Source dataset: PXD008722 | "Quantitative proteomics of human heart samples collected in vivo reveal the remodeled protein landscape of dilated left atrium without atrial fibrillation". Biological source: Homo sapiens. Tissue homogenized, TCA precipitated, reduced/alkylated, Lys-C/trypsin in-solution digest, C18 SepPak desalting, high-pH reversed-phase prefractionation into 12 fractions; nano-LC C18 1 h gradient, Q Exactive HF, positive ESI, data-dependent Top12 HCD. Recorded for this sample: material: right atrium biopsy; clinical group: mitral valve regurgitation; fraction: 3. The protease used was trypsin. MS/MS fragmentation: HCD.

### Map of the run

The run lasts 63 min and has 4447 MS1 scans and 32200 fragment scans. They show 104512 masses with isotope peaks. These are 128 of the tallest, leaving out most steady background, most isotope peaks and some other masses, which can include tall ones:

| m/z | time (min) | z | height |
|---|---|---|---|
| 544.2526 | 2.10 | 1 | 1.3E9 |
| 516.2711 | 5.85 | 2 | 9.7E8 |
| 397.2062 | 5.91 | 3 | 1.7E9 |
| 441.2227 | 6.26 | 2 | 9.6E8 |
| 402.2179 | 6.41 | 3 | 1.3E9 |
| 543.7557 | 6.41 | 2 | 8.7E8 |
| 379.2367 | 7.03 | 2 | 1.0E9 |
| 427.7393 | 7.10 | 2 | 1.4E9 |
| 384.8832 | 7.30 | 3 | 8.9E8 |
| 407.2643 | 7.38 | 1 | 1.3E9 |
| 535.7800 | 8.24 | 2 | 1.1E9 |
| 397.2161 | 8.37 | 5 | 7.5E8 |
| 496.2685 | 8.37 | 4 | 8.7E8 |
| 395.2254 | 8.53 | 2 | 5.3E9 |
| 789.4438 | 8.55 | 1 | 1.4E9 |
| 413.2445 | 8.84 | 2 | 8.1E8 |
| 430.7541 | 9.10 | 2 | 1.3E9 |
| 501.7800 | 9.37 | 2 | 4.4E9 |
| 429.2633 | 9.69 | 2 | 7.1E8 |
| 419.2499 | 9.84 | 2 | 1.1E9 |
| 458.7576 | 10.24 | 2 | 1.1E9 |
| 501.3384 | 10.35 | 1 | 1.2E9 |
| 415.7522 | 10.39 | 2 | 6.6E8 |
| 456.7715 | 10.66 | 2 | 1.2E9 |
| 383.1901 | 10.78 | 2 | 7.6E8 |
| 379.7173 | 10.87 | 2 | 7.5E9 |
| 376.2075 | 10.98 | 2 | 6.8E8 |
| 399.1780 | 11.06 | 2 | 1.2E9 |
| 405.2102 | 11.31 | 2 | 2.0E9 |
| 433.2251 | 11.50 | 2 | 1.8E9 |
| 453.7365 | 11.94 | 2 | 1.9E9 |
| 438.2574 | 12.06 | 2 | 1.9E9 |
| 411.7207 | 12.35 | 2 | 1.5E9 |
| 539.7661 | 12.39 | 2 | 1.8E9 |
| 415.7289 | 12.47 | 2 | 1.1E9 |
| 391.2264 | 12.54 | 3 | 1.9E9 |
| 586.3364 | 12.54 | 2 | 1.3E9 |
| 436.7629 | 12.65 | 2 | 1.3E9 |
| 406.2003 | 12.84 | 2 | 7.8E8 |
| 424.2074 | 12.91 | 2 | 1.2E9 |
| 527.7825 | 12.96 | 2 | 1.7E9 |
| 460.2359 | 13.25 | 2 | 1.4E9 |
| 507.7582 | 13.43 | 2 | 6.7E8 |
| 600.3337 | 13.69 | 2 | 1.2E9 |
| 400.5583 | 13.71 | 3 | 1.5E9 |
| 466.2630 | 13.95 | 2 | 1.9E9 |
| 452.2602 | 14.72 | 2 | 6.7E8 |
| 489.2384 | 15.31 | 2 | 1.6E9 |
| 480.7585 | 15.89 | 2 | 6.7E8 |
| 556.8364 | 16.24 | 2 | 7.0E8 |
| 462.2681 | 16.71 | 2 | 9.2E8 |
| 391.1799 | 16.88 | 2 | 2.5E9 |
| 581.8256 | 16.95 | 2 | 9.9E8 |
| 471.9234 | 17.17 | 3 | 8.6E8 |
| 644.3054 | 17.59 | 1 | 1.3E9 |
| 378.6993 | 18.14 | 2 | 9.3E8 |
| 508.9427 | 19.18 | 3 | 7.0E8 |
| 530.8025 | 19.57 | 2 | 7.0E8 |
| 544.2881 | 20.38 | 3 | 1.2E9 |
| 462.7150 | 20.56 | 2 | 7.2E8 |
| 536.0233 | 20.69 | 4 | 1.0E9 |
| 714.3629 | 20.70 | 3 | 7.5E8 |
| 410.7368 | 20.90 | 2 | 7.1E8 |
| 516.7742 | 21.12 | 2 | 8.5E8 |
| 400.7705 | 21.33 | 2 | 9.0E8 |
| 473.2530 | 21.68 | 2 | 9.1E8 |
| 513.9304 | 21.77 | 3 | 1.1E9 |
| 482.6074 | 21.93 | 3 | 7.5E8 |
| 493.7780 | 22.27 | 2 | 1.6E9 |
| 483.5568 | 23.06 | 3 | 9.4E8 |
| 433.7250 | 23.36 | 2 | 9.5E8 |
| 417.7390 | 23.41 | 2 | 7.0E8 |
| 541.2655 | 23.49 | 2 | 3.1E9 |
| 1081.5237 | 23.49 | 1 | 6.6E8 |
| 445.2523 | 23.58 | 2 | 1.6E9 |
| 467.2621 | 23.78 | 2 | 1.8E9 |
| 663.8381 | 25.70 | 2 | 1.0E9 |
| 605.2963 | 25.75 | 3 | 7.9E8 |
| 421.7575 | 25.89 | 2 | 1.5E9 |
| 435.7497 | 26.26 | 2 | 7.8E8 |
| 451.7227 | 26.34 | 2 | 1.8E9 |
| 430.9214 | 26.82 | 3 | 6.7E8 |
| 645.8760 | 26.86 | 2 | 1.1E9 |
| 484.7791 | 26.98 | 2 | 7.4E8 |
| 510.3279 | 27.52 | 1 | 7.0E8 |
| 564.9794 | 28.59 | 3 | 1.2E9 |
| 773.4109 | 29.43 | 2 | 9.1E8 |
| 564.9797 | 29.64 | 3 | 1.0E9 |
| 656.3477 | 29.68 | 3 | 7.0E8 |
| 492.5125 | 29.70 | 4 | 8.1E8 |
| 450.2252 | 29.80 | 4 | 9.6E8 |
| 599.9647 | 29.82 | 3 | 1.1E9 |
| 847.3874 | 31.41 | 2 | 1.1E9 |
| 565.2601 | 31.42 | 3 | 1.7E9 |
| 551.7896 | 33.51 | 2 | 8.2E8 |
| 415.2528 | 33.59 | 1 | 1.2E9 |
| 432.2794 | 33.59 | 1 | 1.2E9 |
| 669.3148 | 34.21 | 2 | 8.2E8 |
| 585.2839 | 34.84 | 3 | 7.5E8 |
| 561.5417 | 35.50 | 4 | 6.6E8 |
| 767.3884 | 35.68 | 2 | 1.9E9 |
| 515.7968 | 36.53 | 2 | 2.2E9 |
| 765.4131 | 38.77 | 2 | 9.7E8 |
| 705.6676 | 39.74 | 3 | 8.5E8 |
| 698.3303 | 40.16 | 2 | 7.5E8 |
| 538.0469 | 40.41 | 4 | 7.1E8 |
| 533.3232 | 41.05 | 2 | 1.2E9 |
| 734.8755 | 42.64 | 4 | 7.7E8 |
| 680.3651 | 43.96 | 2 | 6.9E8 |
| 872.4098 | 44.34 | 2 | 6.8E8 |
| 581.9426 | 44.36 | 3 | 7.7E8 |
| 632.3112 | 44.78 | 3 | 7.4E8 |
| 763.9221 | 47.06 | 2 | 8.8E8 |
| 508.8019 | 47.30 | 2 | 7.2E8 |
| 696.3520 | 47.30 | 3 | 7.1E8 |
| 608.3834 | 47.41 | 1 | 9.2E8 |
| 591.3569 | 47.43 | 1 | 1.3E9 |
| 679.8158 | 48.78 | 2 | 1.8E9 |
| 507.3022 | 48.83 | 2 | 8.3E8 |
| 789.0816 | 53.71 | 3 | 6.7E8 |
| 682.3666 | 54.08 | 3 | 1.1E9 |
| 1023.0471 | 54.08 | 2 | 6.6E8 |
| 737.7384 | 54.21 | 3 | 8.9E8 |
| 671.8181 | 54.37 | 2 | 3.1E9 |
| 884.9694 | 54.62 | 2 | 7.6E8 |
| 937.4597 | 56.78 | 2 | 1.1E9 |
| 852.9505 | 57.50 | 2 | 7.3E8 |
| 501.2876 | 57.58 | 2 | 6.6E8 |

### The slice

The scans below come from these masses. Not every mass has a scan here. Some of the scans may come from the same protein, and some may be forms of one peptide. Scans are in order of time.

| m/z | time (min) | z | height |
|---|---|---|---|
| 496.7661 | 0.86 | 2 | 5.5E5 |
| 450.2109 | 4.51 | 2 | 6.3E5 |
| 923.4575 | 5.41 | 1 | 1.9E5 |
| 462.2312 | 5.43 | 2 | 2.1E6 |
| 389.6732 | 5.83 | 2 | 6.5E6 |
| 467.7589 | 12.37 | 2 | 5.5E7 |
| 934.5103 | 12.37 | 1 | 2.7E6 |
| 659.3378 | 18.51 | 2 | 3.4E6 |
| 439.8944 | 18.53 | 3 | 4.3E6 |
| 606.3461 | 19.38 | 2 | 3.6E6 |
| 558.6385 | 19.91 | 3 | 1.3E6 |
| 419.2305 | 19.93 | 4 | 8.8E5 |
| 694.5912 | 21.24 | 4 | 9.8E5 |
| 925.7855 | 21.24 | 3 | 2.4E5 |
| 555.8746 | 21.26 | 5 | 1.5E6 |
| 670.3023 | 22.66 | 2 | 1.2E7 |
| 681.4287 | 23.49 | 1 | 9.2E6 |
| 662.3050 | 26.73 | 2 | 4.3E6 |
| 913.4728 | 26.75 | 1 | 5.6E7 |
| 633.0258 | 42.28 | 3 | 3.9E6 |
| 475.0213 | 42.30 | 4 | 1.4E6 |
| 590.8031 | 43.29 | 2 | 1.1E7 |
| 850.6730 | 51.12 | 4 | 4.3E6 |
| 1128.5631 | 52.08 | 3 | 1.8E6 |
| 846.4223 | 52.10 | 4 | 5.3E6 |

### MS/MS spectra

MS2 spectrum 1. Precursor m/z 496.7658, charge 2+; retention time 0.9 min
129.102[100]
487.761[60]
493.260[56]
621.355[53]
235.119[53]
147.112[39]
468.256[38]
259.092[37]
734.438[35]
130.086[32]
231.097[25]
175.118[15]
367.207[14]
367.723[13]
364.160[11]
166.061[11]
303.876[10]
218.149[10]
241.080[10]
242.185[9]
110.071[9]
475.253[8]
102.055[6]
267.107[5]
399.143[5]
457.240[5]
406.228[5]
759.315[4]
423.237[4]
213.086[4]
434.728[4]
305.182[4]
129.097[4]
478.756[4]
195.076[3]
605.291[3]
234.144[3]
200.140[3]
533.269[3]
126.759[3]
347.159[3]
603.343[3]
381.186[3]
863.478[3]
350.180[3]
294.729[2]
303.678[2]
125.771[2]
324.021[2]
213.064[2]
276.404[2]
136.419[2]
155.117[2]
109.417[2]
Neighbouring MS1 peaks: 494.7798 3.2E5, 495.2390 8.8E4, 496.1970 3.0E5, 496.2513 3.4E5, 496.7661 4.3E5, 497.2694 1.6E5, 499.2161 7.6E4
Potential peptides:
#1 EEIKSTSAK	0.99
Labelled peaks: 147.11 is y1 | 218.15 is y2 | 305.18 is y3 | 406.23 is y4 | 493.26 is y5 | 621.36 is y6 | 734.44 is y7 | 367.72 is y7^2 | 863.48 is y8 | 259.09 is b2 | 129.10 is y1-18 | 130.09 is y1-17 | 200.14 is y2-18 | 475.25 is y5-18 | 603.34 is y6-18 | 423.24 is y8-18^2 | 241.08 is b2-18 | 102.06 is a1 | 231.10 is a2 | 487.76 is precursor-18^2 | 242.19 is int IK

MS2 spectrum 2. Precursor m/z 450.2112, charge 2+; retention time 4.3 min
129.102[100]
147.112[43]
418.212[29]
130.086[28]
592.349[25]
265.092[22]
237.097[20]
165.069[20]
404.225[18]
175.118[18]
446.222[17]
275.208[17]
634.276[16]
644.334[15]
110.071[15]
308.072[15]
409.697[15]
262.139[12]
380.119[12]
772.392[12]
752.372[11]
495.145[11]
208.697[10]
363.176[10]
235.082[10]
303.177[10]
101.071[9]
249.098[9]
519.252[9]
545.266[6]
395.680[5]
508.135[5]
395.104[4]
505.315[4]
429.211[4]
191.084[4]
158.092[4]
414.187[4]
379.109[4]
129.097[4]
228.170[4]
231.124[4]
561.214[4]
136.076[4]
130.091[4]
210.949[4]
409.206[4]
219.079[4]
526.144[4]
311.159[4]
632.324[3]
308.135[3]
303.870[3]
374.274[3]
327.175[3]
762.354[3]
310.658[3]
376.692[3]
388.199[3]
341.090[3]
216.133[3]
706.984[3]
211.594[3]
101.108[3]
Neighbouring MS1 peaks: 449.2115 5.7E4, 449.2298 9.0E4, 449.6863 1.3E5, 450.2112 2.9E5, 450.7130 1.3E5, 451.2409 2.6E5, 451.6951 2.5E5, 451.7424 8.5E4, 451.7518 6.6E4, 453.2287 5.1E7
Potential peptides:
#1 M[+15.9949]C[+57.0215]SMVKK	0.99
Labelled peaks: 147.11 is y1 | 275.21 is y2 | 374.27 is y3 | 505.32 is y4 | 592.35 is y5 | 752.37 is y6 | 376.69 is y6^2 | 308.07 is b2 | 395.10 is b3 | 526.14 is b4 | 129.10 is y1-18 | 130.09 is y1-17 | 508.14 is b4-18 | 561.21 is b5-64 | 418.21 is precursor-64^2 | 379.11 is int C[+57.0215]SM | 101.11 is Imm-K

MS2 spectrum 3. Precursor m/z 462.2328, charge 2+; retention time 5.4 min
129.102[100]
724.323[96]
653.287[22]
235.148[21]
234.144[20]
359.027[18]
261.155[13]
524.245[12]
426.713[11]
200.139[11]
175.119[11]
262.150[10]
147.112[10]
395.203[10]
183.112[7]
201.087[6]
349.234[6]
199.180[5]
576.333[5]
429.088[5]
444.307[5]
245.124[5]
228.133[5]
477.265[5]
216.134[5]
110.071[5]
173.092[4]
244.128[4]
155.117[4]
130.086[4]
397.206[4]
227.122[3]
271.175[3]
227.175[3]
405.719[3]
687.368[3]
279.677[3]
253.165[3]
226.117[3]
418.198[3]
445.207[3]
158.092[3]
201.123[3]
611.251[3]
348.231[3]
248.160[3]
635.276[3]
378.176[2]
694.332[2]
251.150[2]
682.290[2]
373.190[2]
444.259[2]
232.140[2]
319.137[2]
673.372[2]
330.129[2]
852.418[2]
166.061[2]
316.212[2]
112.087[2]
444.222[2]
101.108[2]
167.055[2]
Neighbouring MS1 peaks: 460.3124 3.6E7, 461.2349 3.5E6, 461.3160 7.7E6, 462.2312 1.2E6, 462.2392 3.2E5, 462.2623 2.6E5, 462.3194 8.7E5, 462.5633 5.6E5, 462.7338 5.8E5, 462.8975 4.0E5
Potential peptides:
#1 AKAEEYGR	0.99
Labelled peaks: 175.12 is y1 | 232.14 is y2 | 395.20 is y3 | 524.25 is y4 | 653.29 is y5 | 724.32 is y6 | 852.42 is y7 | 426.71 is y7^2 | 200.14 is b2 | 271.18 is b3 | 158.09 is y1-17 | 378.18 is y3-17 | 635.28 is y5-18 | 418.20 is y7-17^2 | 183.11 is b2-17 | 253.17 is b3-18 | 330.13 is int AEE | 101.11 is Imm-K | 112.09 is Imm-R-17
Likely co-fragmented peptide: SQHSGNAQVTQTK (3+), giving 147.11 is y1 | 248.16 is y2 | 477.27 is y4 | 576.33 is y5 | 611.25 is b6 | 682.29 is b7

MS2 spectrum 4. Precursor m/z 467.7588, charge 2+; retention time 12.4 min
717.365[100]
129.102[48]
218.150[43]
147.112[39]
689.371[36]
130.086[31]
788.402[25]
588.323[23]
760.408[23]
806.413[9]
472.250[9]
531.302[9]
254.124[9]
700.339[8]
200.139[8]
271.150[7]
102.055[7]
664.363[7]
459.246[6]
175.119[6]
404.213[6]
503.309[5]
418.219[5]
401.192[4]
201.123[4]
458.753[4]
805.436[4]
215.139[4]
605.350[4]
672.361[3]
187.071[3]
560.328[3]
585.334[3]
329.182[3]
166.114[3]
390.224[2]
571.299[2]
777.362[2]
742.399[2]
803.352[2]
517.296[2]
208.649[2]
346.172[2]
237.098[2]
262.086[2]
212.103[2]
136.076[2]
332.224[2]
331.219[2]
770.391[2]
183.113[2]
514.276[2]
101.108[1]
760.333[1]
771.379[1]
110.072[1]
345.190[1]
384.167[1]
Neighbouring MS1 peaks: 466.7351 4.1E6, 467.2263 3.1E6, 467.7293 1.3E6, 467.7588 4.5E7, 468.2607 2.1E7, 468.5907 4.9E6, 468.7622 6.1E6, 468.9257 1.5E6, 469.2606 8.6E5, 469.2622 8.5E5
Potential peptides:
#1 NRFLGEAK	0.99
Labelled peaks: 147.11 is y1 | 218.15 is y2 | 404.21 is y4 | 517.30 is y5 | 664.36 is y6 | 271.15 is b2 | 418.22 is b3 | 531.30 is b4 | 588.32 is b5 | 717.37 is b6 | 788.40 is b7 | 129.10 is y1-18 | 130.09 is y1-17 | 200.14 is y2-18 | 201.12 is y2-17 | 329.18 is y3-18 | 254.12 is b2-17 | 401.19 is b3-17 | 514.28 is b4-17 | 571.30 is b5-17 | 700.34 is b6-17 | 770.39 is b7-18 | 771.38 is b7-17 | 390.22 is a3 | 503.31 is a4 | 560.33 is a5 | 689.37 is a6 | 760.41 is a7 | 458.75 is precursor-18^2 | 459.25 is precursor-17^2 | 187.07 is int GE | 101.11 is Imm-K | 102.06 is Imm-E

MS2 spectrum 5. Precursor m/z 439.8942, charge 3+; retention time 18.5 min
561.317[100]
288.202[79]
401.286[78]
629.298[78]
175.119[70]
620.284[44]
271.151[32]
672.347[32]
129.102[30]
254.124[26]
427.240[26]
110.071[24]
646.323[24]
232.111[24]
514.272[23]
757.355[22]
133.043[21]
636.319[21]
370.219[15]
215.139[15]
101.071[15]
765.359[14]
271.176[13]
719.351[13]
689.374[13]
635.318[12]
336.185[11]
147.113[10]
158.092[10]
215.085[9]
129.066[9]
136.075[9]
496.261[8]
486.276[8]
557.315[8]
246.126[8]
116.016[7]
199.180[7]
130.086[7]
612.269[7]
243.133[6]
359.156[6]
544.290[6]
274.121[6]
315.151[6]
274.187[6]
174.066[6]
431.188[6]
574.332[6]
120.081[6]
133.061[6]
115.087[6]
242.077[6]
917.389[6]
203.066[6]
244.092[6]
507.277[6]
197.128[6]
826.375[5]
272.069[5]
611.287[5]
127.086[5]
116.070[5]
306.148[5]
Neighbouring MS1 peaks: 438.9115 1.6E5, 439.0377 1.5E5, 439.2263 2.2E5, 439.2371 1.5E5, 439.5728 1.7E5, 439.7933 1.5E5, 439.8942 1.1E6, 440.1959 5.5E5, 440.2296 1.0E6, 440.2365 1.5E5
Potential peptides:
#1 NRVGSDQC[+57.0215]LLR	0.99
Labelled peaks: 175.12 is y1 | 288.20 is y2 | 401.29 is y3 | 561.32 is y4 | 689.37 is y5 | 271.15 is b2 | 370.22 is b3 | 427.24 is b4 | 514.27 is b5 | 629.30 is b6 | 315.15 is b6^2 | 757.36 is b7 | 917.39 is b8 | 158.09 is y1-17 | 271.18 is y2-17 | 544.29 is y4-17 | 672.35 is y5-17 | 254.12 is b2-17 | 496.26 is b5-18 | 611.29 is b6-18 | 612.27 is b6-17 | 306.15 is b6-18^2 | 486.28 is a5 | 203.07 is int SD | 244.09 is int DQ | 246.13 is int C[+57.0215]L-28 | 274.12 is int C[+57.0215]L | 359.16 is int VGSD | 101.07 is Imm-Q | 133.04 is Imm-C(cam)

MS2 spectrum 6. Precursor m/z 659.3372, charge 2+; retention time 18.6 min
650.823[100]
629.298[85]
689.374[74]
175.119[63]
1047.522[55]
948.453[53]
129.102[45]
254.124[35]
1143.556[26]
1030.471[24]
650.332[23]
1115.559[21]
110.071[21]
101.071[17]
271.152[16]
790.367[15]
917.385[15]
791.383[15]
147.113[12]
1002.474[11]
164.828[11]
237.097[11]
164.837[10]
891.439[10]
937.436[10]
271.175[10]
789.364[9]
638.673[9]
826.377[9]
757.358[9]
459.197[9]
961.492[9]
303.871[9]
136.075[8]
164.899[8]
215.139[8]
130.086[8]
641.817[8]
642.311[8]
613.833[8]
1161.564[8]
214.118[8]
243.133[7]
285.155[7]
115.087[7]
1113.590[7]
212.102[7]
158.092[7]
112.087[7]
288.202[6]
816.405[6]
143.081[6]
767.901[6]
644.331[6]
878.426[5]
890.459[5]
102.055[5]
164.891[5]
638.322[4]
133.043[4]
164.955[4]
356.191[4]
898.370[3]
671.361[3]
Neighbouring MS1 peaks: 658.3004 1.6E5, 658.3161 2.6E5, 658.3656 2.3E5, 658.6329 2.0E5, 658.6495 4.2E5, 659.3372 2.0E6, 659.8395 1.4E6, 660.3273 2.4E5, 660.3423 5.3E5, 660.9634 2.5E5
Same neutral mass as scan 5, at another charge and at about the same time. Recurring here: that scan's b2, b6, b7, b8, y1, y2 and y5.
Potential peptides:
#1 NRVGSDQC[+57.0215]LLR	0.99
Labelled peaks: 175.12 is y1 | 288.20 is y2 | 689.37 is y5 | 891.44 is y7 | 948.45 is y8 | 1047.52 is y9 | 271.15 is b2 | 629.30 is b6 | 757.36 is b7 | 917.39 is b8 | 459.20 is b8^2 | 1030.47 is b9 | 1143.56 is b10 | 158.09 is y1-17 | 271.18 is y2-17 | 254.12 is b2-17 | 1002.47 is a9 | 1115.56 is a10 | 650.33 is precursor-18^2 | 650.82 is precursor-17^2 | 101.07 is Imm-Q | 112.09 is Imm-R-17 | 133.04 is Imm-C(cam)

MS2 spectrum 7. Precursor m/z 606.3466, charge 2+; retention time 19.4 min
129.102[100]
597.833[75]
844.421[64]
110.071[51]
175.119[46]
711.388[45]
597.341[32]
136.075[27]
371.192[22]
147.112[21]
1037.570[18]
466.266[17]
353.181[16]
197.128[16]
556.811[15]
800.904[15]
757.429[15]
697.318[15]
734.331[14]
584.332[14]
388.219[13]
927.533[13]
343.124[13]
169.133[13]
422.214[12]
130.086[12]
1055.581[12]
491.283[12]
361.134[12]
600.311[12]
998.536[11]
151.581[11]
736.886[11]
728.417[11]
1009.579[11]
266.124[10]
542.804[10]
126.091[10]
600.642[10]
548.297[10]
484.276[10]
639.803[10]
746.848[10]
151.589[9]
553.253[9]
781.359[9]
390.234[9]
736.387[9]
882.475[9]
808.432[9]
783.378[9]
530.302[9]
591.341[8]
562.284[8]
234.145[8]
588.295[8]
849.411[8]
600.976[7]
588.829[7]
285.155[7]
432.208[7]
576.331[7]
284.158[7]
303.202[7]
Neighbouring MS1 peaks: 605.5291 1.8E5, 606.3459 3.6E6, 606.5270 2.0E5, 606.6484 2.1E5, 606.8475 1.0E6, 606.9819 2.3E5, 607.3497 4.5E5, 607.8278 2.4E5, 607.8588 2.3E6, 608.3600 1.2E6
Potential peptides: no peptide assigned

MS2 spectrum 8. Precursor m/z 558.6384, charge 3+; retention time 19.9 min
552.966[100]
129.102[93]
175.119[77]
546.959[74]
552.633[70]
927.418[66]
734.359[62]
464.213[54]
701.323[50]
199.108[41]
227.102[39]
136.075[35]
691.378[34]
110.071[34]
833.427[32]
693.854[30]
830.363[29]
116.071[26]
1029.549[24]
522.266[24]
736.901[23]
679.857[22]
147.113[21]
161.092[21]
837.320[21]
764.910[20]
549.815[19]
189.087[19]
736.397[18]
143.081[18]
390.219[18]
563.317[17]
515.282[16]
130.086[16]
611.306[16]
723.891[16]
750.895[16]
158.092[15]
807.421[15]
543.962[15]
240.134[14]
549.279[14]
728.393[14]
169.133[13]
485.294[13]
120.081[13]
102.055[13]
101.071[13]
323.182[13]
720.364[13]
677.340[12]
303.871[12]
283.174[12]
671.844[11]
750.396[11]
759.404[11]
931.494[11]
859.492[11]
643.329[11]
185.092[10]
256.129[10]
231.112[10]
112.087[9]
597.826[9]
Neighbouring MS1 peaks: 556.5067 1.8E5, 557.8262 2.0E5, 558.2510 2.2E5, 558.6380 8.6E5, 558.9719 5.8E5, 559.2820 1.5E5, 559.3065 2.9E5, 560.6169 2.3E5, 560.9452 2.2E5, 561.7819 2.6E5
Potential peptides:
#1 QFGRRPVVGQC[+57.0215]TIR	0.99
Labelled peaks: 175.12 is y1 | 549.28 is y4 | 677.34 is y5 | 734.36 is y6 | 833.43 is y7 | 1029.55 is y9 | 515.28 is y9^2 | 323.18 is b5^2 | 563.32 is b10^2 | 643.33 is b11^2 | 693.85 is b12^2 | 750.40 is b13^2 | 158.09 is y1-17 | 691.38 is y12-17^2 | 764.91 is y13-17^2 | 101.07 is a1 | 552.63 is precursor-18^3 | 552.97 is precursor-17^3 | 112.09 is Imm-R-17 | 120.08 is Imm-F | 750.90 is b13^2+i

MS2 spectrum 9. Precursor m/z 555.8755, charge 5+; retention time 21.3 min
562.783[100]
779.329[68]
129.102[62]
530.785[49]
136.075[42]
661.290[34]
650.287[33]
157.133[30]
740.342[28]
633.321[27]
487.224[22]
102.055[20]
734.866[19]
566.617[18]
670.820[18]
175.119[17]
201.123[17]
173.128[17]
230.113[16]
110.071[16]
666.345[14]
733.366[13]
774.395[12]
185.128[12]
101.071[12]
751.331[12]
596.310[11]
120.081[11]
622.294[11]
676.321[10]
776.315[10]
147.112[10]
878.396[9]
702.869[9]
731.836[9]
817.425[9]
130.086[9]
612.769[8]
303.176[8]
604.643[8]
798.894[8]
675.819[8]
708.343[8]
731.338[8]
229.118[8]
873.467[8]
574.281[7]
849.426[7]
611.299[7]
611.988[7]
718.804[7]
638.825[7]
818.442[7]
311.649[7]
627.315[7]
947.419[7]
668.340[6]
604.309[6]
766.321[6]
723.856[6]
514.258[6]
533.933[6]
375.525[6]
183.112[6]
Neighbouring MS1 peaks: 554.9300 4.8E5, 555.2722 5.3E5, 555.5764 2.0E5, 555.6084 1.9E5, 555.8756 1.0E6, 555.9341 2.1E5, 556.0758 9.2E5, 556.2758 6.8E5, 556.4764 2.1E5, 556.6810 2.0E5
Potential peptides:
#1 NRESYEVSLTQKTDPSVRPM[+15.9949]HER	0.99
Labelled peaks: 175.12 is y1 | 514.26 is y8^2 | 562.78 is y9^2 | 375.53 is y9^3 | 670.82 is y11^2 | 734.87 is y12^2 | 798.89 is y13^2 | 849.43 is y14^2 | 566.62 is y14^3 | 604.31 is y15^3 | 633.32 is y16^3 | 666.35 is y17^3 | 487.22 is b4 | 650.29 is b5 | 779.33 is b6 | 878.40 is b7 | 530.79 is y9-64^2 | 638.83 is y11-64^2 | 702.87 is y12-64^2 | 817.43 is y14-64^2 | 947.42 is b8-18 | 622.29 is a5 | 751.33 is a6 | 173.13 is int SL-28 | 183.11 is int SL-18 | 201.12 is int SL | 229.12 is int EV | 230.11 is int TQ | 101.07 is Imm-Q | 102.06 is Imm-E | 110.07 is Imm-H | 136.08 is Imm-Y | 604.64 is y15^3+i

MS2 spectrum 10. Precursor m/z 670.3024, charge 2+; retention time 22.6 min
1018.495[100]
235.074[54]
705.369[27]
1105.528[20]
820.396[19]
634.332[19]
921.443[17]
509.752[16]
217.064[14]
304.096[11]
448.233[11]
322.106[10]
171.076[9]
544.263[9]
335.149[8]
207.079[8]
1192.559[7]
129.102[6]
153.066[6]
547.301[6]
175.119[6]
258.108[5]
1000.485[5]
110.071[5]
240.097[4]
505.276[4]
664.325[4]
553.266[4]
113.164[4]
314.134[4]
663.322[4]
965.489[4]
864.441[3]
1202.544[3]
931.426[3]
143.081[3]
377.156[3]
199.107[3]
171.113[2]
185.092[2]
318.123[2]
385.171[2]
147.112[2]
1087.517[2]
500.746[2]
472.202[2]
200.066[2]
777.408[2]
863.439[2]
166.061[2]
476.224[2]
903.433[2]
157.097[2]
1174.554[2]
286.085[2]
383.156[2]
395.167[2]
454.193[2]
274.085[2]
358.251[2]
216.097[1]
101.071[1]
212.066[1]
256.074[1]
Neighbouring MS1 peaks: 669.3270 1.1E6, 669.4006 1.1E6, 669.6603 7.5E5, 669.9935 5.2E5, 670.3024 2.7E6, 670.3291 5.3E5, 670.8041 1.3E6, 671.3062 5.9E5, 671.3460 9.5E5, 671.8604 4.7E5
Potential peptides:
#1 M[+15.9949]SSPTDASVIC[+57.0215]R	0.99
Labelled peaks: 175.12 is y1 | 335.15 is y2 | 448.23 is y3 | 547.30 is y4 | 634.33 is y5 | 705.37 is y6 | 820.40 is y7 | 921.44 is y8 | 1018.50 is y9 | 509.75 is y9^2 | 1105.53 is y10 | 553.27 is y10^2 | 1192.56 is y11 | 235.07 is b2 | 322.11 is b3 | 318.12 is y2-17 | 903.43 is y8-18 | 1000.49 is y9-18 | 500.75 is y9-18^2 | 1087.52 is y10-18 | 544.26 is y10-18^2 | 1174.55 is y11-18 | 171.08 is b2-64 | 217.06 is b2-18 | 258.11 is b3-64 | 304.10 is b3-18 | 207.08 is a2 | 157.10 is int SP-28 | 171.11 is int PT-28 | 185.09 is int SP | 199.11 is int PT | 314.13 is int PTD | 385.17 is int PTDA | 472.20 is int PTDAS

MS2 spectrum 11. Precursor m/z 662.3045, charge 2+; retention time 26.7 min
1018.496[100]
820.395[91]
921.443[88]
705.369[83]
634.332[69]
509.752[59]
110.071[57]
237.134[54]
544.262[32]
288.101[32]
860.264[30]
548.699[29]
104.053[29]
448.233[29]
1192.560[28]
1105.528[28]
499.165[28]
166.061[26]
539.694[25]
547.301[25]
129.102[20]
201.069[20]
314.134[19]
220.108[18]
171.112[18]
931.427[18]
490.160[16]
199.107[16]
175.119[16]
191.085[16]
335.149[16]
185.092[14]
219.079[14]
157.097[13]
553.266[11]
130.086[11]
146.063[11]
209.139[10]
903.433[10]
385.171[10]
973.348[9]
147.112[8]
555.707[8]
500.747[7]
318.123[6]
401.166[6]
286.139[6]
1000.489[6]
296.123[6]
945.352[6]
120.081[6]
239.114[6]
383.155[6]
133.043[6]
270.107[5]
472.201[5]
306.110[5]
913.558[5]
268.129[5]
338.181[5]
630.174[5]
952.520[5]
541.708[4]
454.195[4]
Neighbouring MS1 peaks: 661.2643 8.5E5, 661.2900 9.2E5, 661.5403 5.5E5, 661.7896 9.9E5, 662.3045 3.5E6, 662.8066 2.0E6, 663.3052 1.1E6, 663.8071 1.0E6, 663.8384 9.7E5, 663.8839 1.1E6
Compared with scan 10, this peptide measures about 16.00 Da lighter. The peaks in common include scan 10's y6, y7, y8, y9, y9^2, y10, y10^2 and y11. Moved by the same mass: scan 10's b2 to 219.08, b3 to 306.11.
Potential peptides:
#1 MSSPTDASVIC[+57.0215]R	0.99
Labelled peaks: 175.12 is y1 | 335.15 is y2 | 448.23 is y3 | 547.30 is y4 | 634.33 is y5 | 705.37 is y6 | 820.40 is y7 | 921.44 is y8 | 1018.50 is y9 | 509.75 is y9^2 | 1105.53 is y10 | 553.27 is y10^2 | 1192.56 is y11 | 219.08 is b2 | 306.11 is b3 | 318.12 is y2-17 | 903.43 is y8-18 | 1000.49 is y9-18 | 500.75 is y9-18^2 | 544.26 is y10-18^2 | 201.07 is b2-18 | 288.10 is b3-18 | 191.09 is a2 | 157.10 is int SP-28 | 171.11 is int PT-28 | 185.09 is int SP | 199.11 is int PT | 268.13 is int SPT-18 | 286.14 is int SPT | 296.12 is int PTD-18 | 314.13 is int PTD | 385.17 is int PTDA | 401.17 is int SPTD | 472.20 is int PTDAS | 104.05 is Imm-M | 133.04 is Imm-C(cam)

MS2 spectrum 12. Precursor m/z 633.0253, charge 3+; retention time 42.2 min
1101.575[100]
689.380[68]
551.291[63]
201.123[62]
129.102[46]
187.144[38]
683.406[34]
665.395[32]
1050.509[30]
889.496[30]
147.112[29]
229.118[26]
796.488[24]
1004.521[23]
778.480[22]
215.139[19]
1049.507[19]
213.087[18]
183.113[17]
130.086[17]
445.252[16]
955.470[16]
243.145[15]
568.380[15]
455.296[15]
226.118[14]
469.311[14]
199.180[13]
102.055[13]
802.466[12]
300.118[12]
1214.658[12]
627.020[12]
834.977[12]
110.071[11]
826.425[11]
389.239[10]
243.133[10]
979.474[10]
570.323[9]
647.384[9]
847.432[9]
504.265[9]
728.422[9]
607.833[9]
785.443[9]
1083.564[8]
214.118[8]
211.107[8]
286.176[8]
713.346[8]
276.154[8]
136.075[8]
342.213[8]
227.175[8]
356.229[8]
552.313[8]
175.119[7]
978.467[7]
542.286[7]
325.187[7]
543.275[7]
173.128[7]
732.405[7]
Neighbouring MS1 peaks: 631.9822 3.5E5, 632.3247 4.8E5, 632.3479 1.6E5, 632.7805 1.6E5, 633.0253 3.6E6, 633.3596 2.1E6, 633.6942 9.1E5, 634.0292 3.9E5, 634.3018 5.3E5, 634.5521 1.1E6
Potential peptides:
#1 EVVNKLIPDSIGKDIEK	0.99
Labelled peaks: 147.11 is y1 | 276.15 is y2 | 389.24 is y3 | 504.27 is y4 | 689.38 is y6 | 802.47 is y7 | 889.50 is y8 | 445.25 is y8^2 | 1004.52 is y9 | 1101.58 is y10 | 551.29 is y10^2 | 1214.66 is y11 | 607.83 is y11^2 | 728.42 is y13^2 | 785.44 is y14^2 | 834.98 is y15^2 | 229.12 is b2 | 570.32 is b5 | 683.41 is b6 | 796.49 is b7 | 129.10 is y1-18 | 130.09 is y1-17 | 1083.56 is y10-18 | 542.29 is y10-18^2 | 211.11 is b2-18 | 552.31 is b5-18 | 665.40 is b6-18 | 778.48 is b7-18 | 102.06 is a1 | 201.12 is a2 | 627.02 is precursor-18^3 | 199.18 is int LI-28 | 213.09 is int PD | 214.12 is int VN | 215.14 is int IE-28 | 227.18 is int LI | 243.13 is int IE | 243.15 is int NK | 300.12 is int PDS | 342.21 is int VNK | 356.23 is int NKL | 455.30 is int VNKL | 469.31 is int NKLI

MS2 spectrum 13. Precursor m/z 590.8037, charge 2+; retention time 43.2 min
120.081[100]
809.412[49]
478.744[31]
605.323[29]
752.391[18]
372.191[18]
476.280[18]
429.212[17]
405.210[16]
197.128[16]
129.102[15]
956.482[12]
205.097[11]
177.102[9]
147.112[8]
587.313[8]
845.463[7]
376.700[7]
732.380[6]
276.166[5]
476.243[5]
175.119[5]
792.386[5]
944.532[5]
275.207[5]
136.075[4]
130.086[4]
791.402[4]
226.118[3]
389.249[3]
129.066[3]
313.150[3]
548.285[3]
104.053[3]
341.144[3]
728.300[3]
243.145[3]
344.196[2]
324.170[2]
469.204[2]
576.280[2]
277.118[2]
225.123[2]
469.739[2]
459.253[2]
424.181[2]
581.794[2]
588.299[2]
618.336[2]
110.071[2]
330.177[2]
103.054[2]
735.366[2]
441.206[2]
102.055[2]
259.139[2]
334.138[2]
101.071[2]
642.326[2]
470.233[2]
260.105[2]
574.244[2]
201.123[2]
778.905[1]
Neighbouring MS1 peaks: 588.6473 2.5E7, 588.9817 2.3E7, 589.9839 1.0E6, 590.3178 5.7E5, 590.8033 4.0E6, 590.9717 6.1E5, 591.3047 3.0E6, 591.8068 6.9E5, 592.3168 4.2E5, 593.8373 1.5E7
Potential peptides:
#1 [-17.0265]-QIFGFESNKK	0.99
Labelled peaks: 147.11 is y1 | 275.21 is y2 | 389.25 is y3 | 476.28 is y4 | 605.32 is y5 | 752.39 is y6 | 376.70 is y6^2 | 809.41 is y7 | 405.21 is y7^2 | 956.48 is y8 | 478.74 is y8^2 | 225.12 is b2 | 372.19 is b3 | 429.21 is b4 | 576.28 is b5 | 129.10 is y1-18 | 130.09 is y1-17 | 459.25 is y4-17 | 587.31 is y5-18 | 588.30 is y5-17 | 735.37 is y6-17 | 791.40 is y7-18 | 792.39 is y7-17 | 469.74 is y8-18^2 | 470.23 is y8-17^2 | 197.13 is a2 | 344.20 is a3 | 548.29 is a5 | 581.79 is precursor-18^2 | 177.10 is int FG-28 | 205.10 is int FG | 243.15 is int NK | 277.12 is int FE | 330.18 is int SNK | 334.14 is int GFE | 101.07 is Imm-Q | 102.06 is Imm-E | 120.08 is Imm-F

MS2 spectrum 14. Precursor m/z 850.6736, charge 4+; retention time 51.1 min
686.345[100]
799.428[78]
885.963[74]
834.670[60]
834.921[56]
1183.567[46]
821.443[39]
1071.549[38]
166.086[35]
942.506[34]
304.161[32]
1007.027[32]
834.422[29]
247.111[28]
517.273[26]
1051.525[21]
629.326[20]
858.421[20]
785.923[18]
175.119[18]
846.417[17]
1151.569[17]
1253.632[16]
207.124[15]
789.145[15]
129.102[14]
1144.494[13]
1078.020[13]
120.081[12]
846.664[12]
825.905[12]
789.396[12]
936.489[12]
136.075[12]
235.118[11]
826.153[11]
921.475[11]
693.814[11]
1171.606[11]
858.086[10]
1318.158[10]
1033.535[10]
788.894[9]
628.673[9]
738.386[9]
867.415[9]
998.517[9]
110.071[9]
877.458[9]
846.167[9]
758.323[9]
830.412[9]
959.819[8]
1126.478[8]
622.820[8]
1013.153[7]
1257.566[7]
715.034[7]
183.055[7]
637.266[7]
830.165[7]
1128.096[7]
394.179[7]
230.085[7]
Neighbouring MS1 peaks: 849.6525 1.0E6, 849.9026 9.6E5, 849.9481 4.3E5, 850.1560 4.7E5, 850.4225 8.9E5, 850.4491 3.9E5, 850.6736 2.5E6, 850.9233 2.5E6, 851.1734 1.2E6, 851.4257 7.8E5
Potential peptides:
#1 VM[+15.9949]FQDKEYSIEEIEAGRIPNPHLGPVEER at M+1	0.99
Labelled peaks: 175.12 is y1 | 304.16 is y2 | 629.33 is y5 | 686.35 is y6 | 799.43 is y7 | 936.49 is y8 | 1033.54 is y9 | 517.27 is y9^2 | 622.82 is y11^2 | 785.92 is y14^2 | 821.44 is y15^2 | 885.96 is y16^2 | 942.51 is y17^2 | 628.67 is y17^3 | 1007.03 is y18^2 | 1071.55 is y19^2 | 1128.10 is y20^2 | 1171.61 is y21^2 | 921.48 is y24^3 | 959.82 is y25^3 | 1051.53 is y27^3 | 788.89 is y27^4 | 247.11 is b2 | 394.18 is b3 | 637.27 is b5 | 1144.49 is b9 | 693.81 is b11^2 | 1078.02 is b18^2 | 1183.57 is b20^2 | 867.42 is b22^3 | 877.46 is y16-17^2 | 998.52 is y18-17^2 | 1126.48 is b9-18 | 834.42 is precursor-64^4 | 846.17 is precursor-17^4 | 207.12 is int PH-28 | 235.12 is int PH | 110.07 is Imm-H | 120.08 is Imm-F | 136.08 is Imm-Y | 789.15 is y27^4+i | 789.40 is y27^4+2i | 834.67 is precursor-64^4+i | 834.92 is precursor-64^4+2i | 846.42 is precursor-17^4+i | 846.66 is precursor-17^4+2i

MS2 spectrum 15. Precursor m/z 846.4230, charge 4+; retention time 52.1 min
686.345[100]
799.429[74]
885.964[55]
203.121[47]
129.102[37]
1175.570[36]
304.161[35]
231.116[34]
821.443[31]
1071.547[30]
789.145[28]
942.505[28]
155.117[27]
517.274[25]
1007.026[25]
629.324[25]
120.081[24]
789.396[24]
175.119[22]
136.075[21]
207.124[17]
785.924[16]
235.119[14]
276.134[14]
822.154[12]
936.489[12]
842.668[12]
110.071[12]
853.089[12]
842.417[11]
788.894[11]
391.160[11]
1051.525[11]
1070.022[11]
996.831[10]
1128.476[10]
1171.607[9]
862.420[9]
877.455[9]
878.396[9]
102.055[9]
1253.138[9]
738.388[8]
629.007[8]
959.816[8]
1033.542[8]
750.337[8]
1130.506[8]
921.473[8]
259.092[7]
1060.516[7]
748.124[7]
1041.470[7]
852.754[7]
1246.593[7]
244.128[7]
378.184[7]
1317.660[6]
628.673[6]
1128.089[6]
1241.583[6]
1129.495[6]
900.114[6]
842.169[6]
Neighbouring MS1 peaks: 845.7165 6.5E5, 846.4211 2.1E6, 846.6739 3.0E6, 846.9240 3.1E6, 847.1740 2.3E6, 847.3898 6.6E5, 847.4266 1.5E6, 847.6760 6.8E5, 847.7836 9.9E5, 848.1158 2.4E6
Potential peptides:
#1 VMFQDKEYSIEEIEAGRIPNPHLGPVEER	0.99
Labelled peaks: 175.12 is y1 | 304.16 is y2 | 629.32 is y5 | 686.35 is y6 | 799.43 is y7 | 936.49 is y8 | 1033.54 is y9 | 517.27 is y9^2 | 785.92 is y14^2 | 821.44 is y15^2 | 885.96 is y16^2 | 942.51 is y17^2 | 628.67 is y17^3 | 1007.03 is y18^2 | 1071.55 is y19^2 | 1128.09 is y20^2 | 1171.61 is y21^2 | 1253.14 is y22^2 | 1317.66 is y23^2 | 921.47 is y24^3 | 959.82 is y25^3 | 1051.53 is y27^3 | 788.89 is y27^4 | 231.12 is b2 | 378.18 is b3 | 1041.47 is b8 | 1241.58 is b10 | 750.34 is b12^2 | 1070.02 is b18^2 | 1175.57 is b20^2 | 877.46 is y16-17^2 | 203.12 is a2 | 842.17 is precursor-17^4 | 207.12 is int PH-28 | 235.12 is int PH | 244.13 is int DK | 259.09 is int EE | 276.13 is int FQ | 391.16 is int FQD | 102.06 is Imm-E | 110.07 is Imm-H | 120.08 is Imm-F | 136.08 is Imm-Y | 629.01 is y17^3+i | 789.15 is y27^4+i | 789.40 is y27^4+2i | 842.42 is precursor-17^4+i | 842.67 is precursor-17^4+2i

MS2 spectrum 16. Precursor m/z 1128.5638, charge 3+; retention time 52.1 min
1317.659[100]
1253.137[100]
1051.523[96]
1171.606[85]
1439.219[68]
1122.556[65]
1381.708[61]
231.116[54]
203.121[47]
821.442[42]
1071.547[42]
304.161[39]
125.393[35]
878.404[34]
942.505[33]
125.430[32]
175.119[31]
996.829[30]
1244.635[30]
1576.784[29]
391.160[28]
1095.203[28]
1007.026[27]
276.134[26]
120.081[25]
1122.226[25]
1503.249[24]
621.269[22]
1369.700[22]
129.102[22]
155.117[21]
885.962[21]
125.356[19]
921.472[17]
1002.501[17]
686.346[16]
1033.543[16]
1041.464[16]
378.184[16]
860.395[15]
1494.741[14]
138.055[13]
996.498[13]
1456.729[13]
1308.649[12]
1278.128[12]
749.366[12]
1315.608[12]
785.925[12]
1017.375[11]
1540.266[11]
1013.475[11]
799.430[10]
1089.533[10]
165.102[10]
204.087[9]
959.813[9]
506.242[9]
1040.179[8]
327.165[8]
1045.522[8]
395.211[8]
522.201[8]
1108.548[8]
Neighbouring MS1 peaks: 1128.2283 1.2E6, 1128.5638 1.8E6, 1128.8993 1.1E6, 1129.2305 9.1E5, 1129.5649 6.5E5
Potential peptides:
#1 VMFQDKEYSIEEIEAGRIPNPHLGPVEER at M+1	0.99
Labelled peaks: 175.12 is y1 | 304.16 is y2 | 686.35 is y6 | 799.43 is y7 | 1033.54 is y9 | 1244.64 is y11 | 785.93 is y14^2 | 821.44 is y15^2 | 885.96 is y16^2 | 942.51 is y17^2 | 1007.03 is y18^2 | 1071.55 is y19^2 | 1171.61 is y21^2 | 1253.14 is y22^2 | 1317.66 is y23^2 | 1381.71 is y24^2 | 1439.22 is y25^2 | 1503.25 is y26^2 | 1002.50 is y26^3 | 1576.78 is y27^2 | 1051.52 is y27^3 | 1095.20 is y28^3 | 231.12 is b2 | 378.18 is b3 | 506.24 is b4 | 621.27 is b5 | 749.37 is b6 | 878.40 is b7 | 1041.46 is b8 | 1013.48 is b17^2 | 1540.27 is b27^2 | 1308.65 is y23-18^2 | 1494.74 is y26-17^2 | 860.40 is b7-18 | 203.12 is a2 | 1122.23 is precursor-18^3 | 1122.56 is precursor-17^3 | 276.13 is int FQ | 391.16 is int FQD | 522.20 is int MFQD | 120.08 is Imm-F

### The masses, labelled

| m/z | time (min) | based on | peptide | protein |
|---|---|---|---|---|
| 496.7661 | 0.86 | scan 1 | EEIKSTSAK | CCDC141 |
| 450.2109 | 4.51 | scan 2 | M[+15.9949]C[+57.0215]SMVKK | RPS3A |
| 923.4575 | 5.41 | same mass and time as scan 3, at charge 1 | AKAEEYGR | CCDC141 |
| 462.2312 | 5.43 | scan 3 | AKAEEYGR | CCDC141 |
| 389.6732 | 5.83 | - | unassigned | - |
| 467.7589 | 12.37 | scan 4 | NRFLGEAK | DYSF |
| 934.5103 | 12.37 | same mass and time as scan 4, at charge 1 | NRFLGEAK | DYSF |
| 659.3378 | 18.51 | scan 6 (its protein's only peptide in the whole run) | NRVGSDQC[+57.0215]LLR | CXADR (rests on one peptide) |
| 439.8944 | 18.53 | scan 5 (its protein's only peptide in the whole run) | NRVGSDQC[+57.0215]LLR | CXADR (rests on one peptide) |
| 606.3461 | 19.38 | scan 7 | unassigned | - |
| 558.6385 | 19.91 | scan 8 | QFGRRPVVGQC[+57.0215]TIR | DYSF |
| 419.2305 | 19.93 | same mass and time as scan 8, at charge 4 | QFGRRPVVGQC[+57.0215]TIR | DYSF |
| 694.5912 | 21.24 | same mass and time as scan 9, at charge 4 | NRESYEVSLTQKTDPSVRPM[+15.9949]HER | OCIAD1 |
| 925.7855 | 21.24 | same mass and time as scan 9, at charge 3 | NRESYEVSLTQKTDPSVRPM[+15.9949]HER | OCIAD1 |
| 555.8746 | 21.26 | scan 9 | NRESYEVSLTQKTDPSVRPM[+15.9949]HER | OCIAD1 |
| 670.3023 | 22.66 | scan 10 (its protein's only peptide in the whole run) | M[+15.9949]SSPTDASVIC[+57.0215]R | SUSD2 (rests on one peptide) |
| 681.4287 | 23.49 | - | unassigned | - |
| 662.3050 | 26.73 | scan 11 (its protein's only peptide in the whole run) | MSSPTDASVIC[+57.0215]R | SUSD2 (rests on one peptide) |
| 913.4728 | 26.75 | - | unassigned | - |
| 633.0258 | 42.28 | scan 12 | EVVNKLIPDSIGKDIEK | RPS3A |
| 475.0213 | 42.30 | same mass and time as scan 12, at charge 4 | EVVNKLIPDSIGKDIEK | RPS3A |
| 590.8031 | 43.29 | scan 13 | [-17.0265]-QIFGFESNKK | DYSF |
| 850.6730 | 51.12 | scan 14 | VM[+15.9949]FQDKEYSIEEIEAGRIPNPHLGPVEER at M+1 | DYSF |
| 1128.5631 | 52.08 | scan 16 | VMFQDKEYSIEEIEAGRIPNPHLGPVEER at M+1 | DYSF |
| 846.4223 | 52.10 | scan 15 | VMFQDKEYSIEEIEAGRIPNPHLGPVEER | DYSF |

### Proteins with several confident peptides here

- Scans 1 and 3: 2 peptides of Coiled-coil domain-containing protein 141 (CCDC141, Q6ZP82). These scans cover residues 884-891 and 1390-1398 of its 1530 residues.
- Scans 2 and 12: 2 peptides of Small ribosomal subunit protein eS1 (RPS3A, P61247). These scans cover residues 110-116 and 183-199 of its 264 residues.
- Scans 4, 8, 13, 14, 15 and 16: 4 peptides of Dysferlin (DYSF, O75923). These scans cover residues 78-85, 404-413, 1410-1423 and 1721-1749 of its 2080 residues.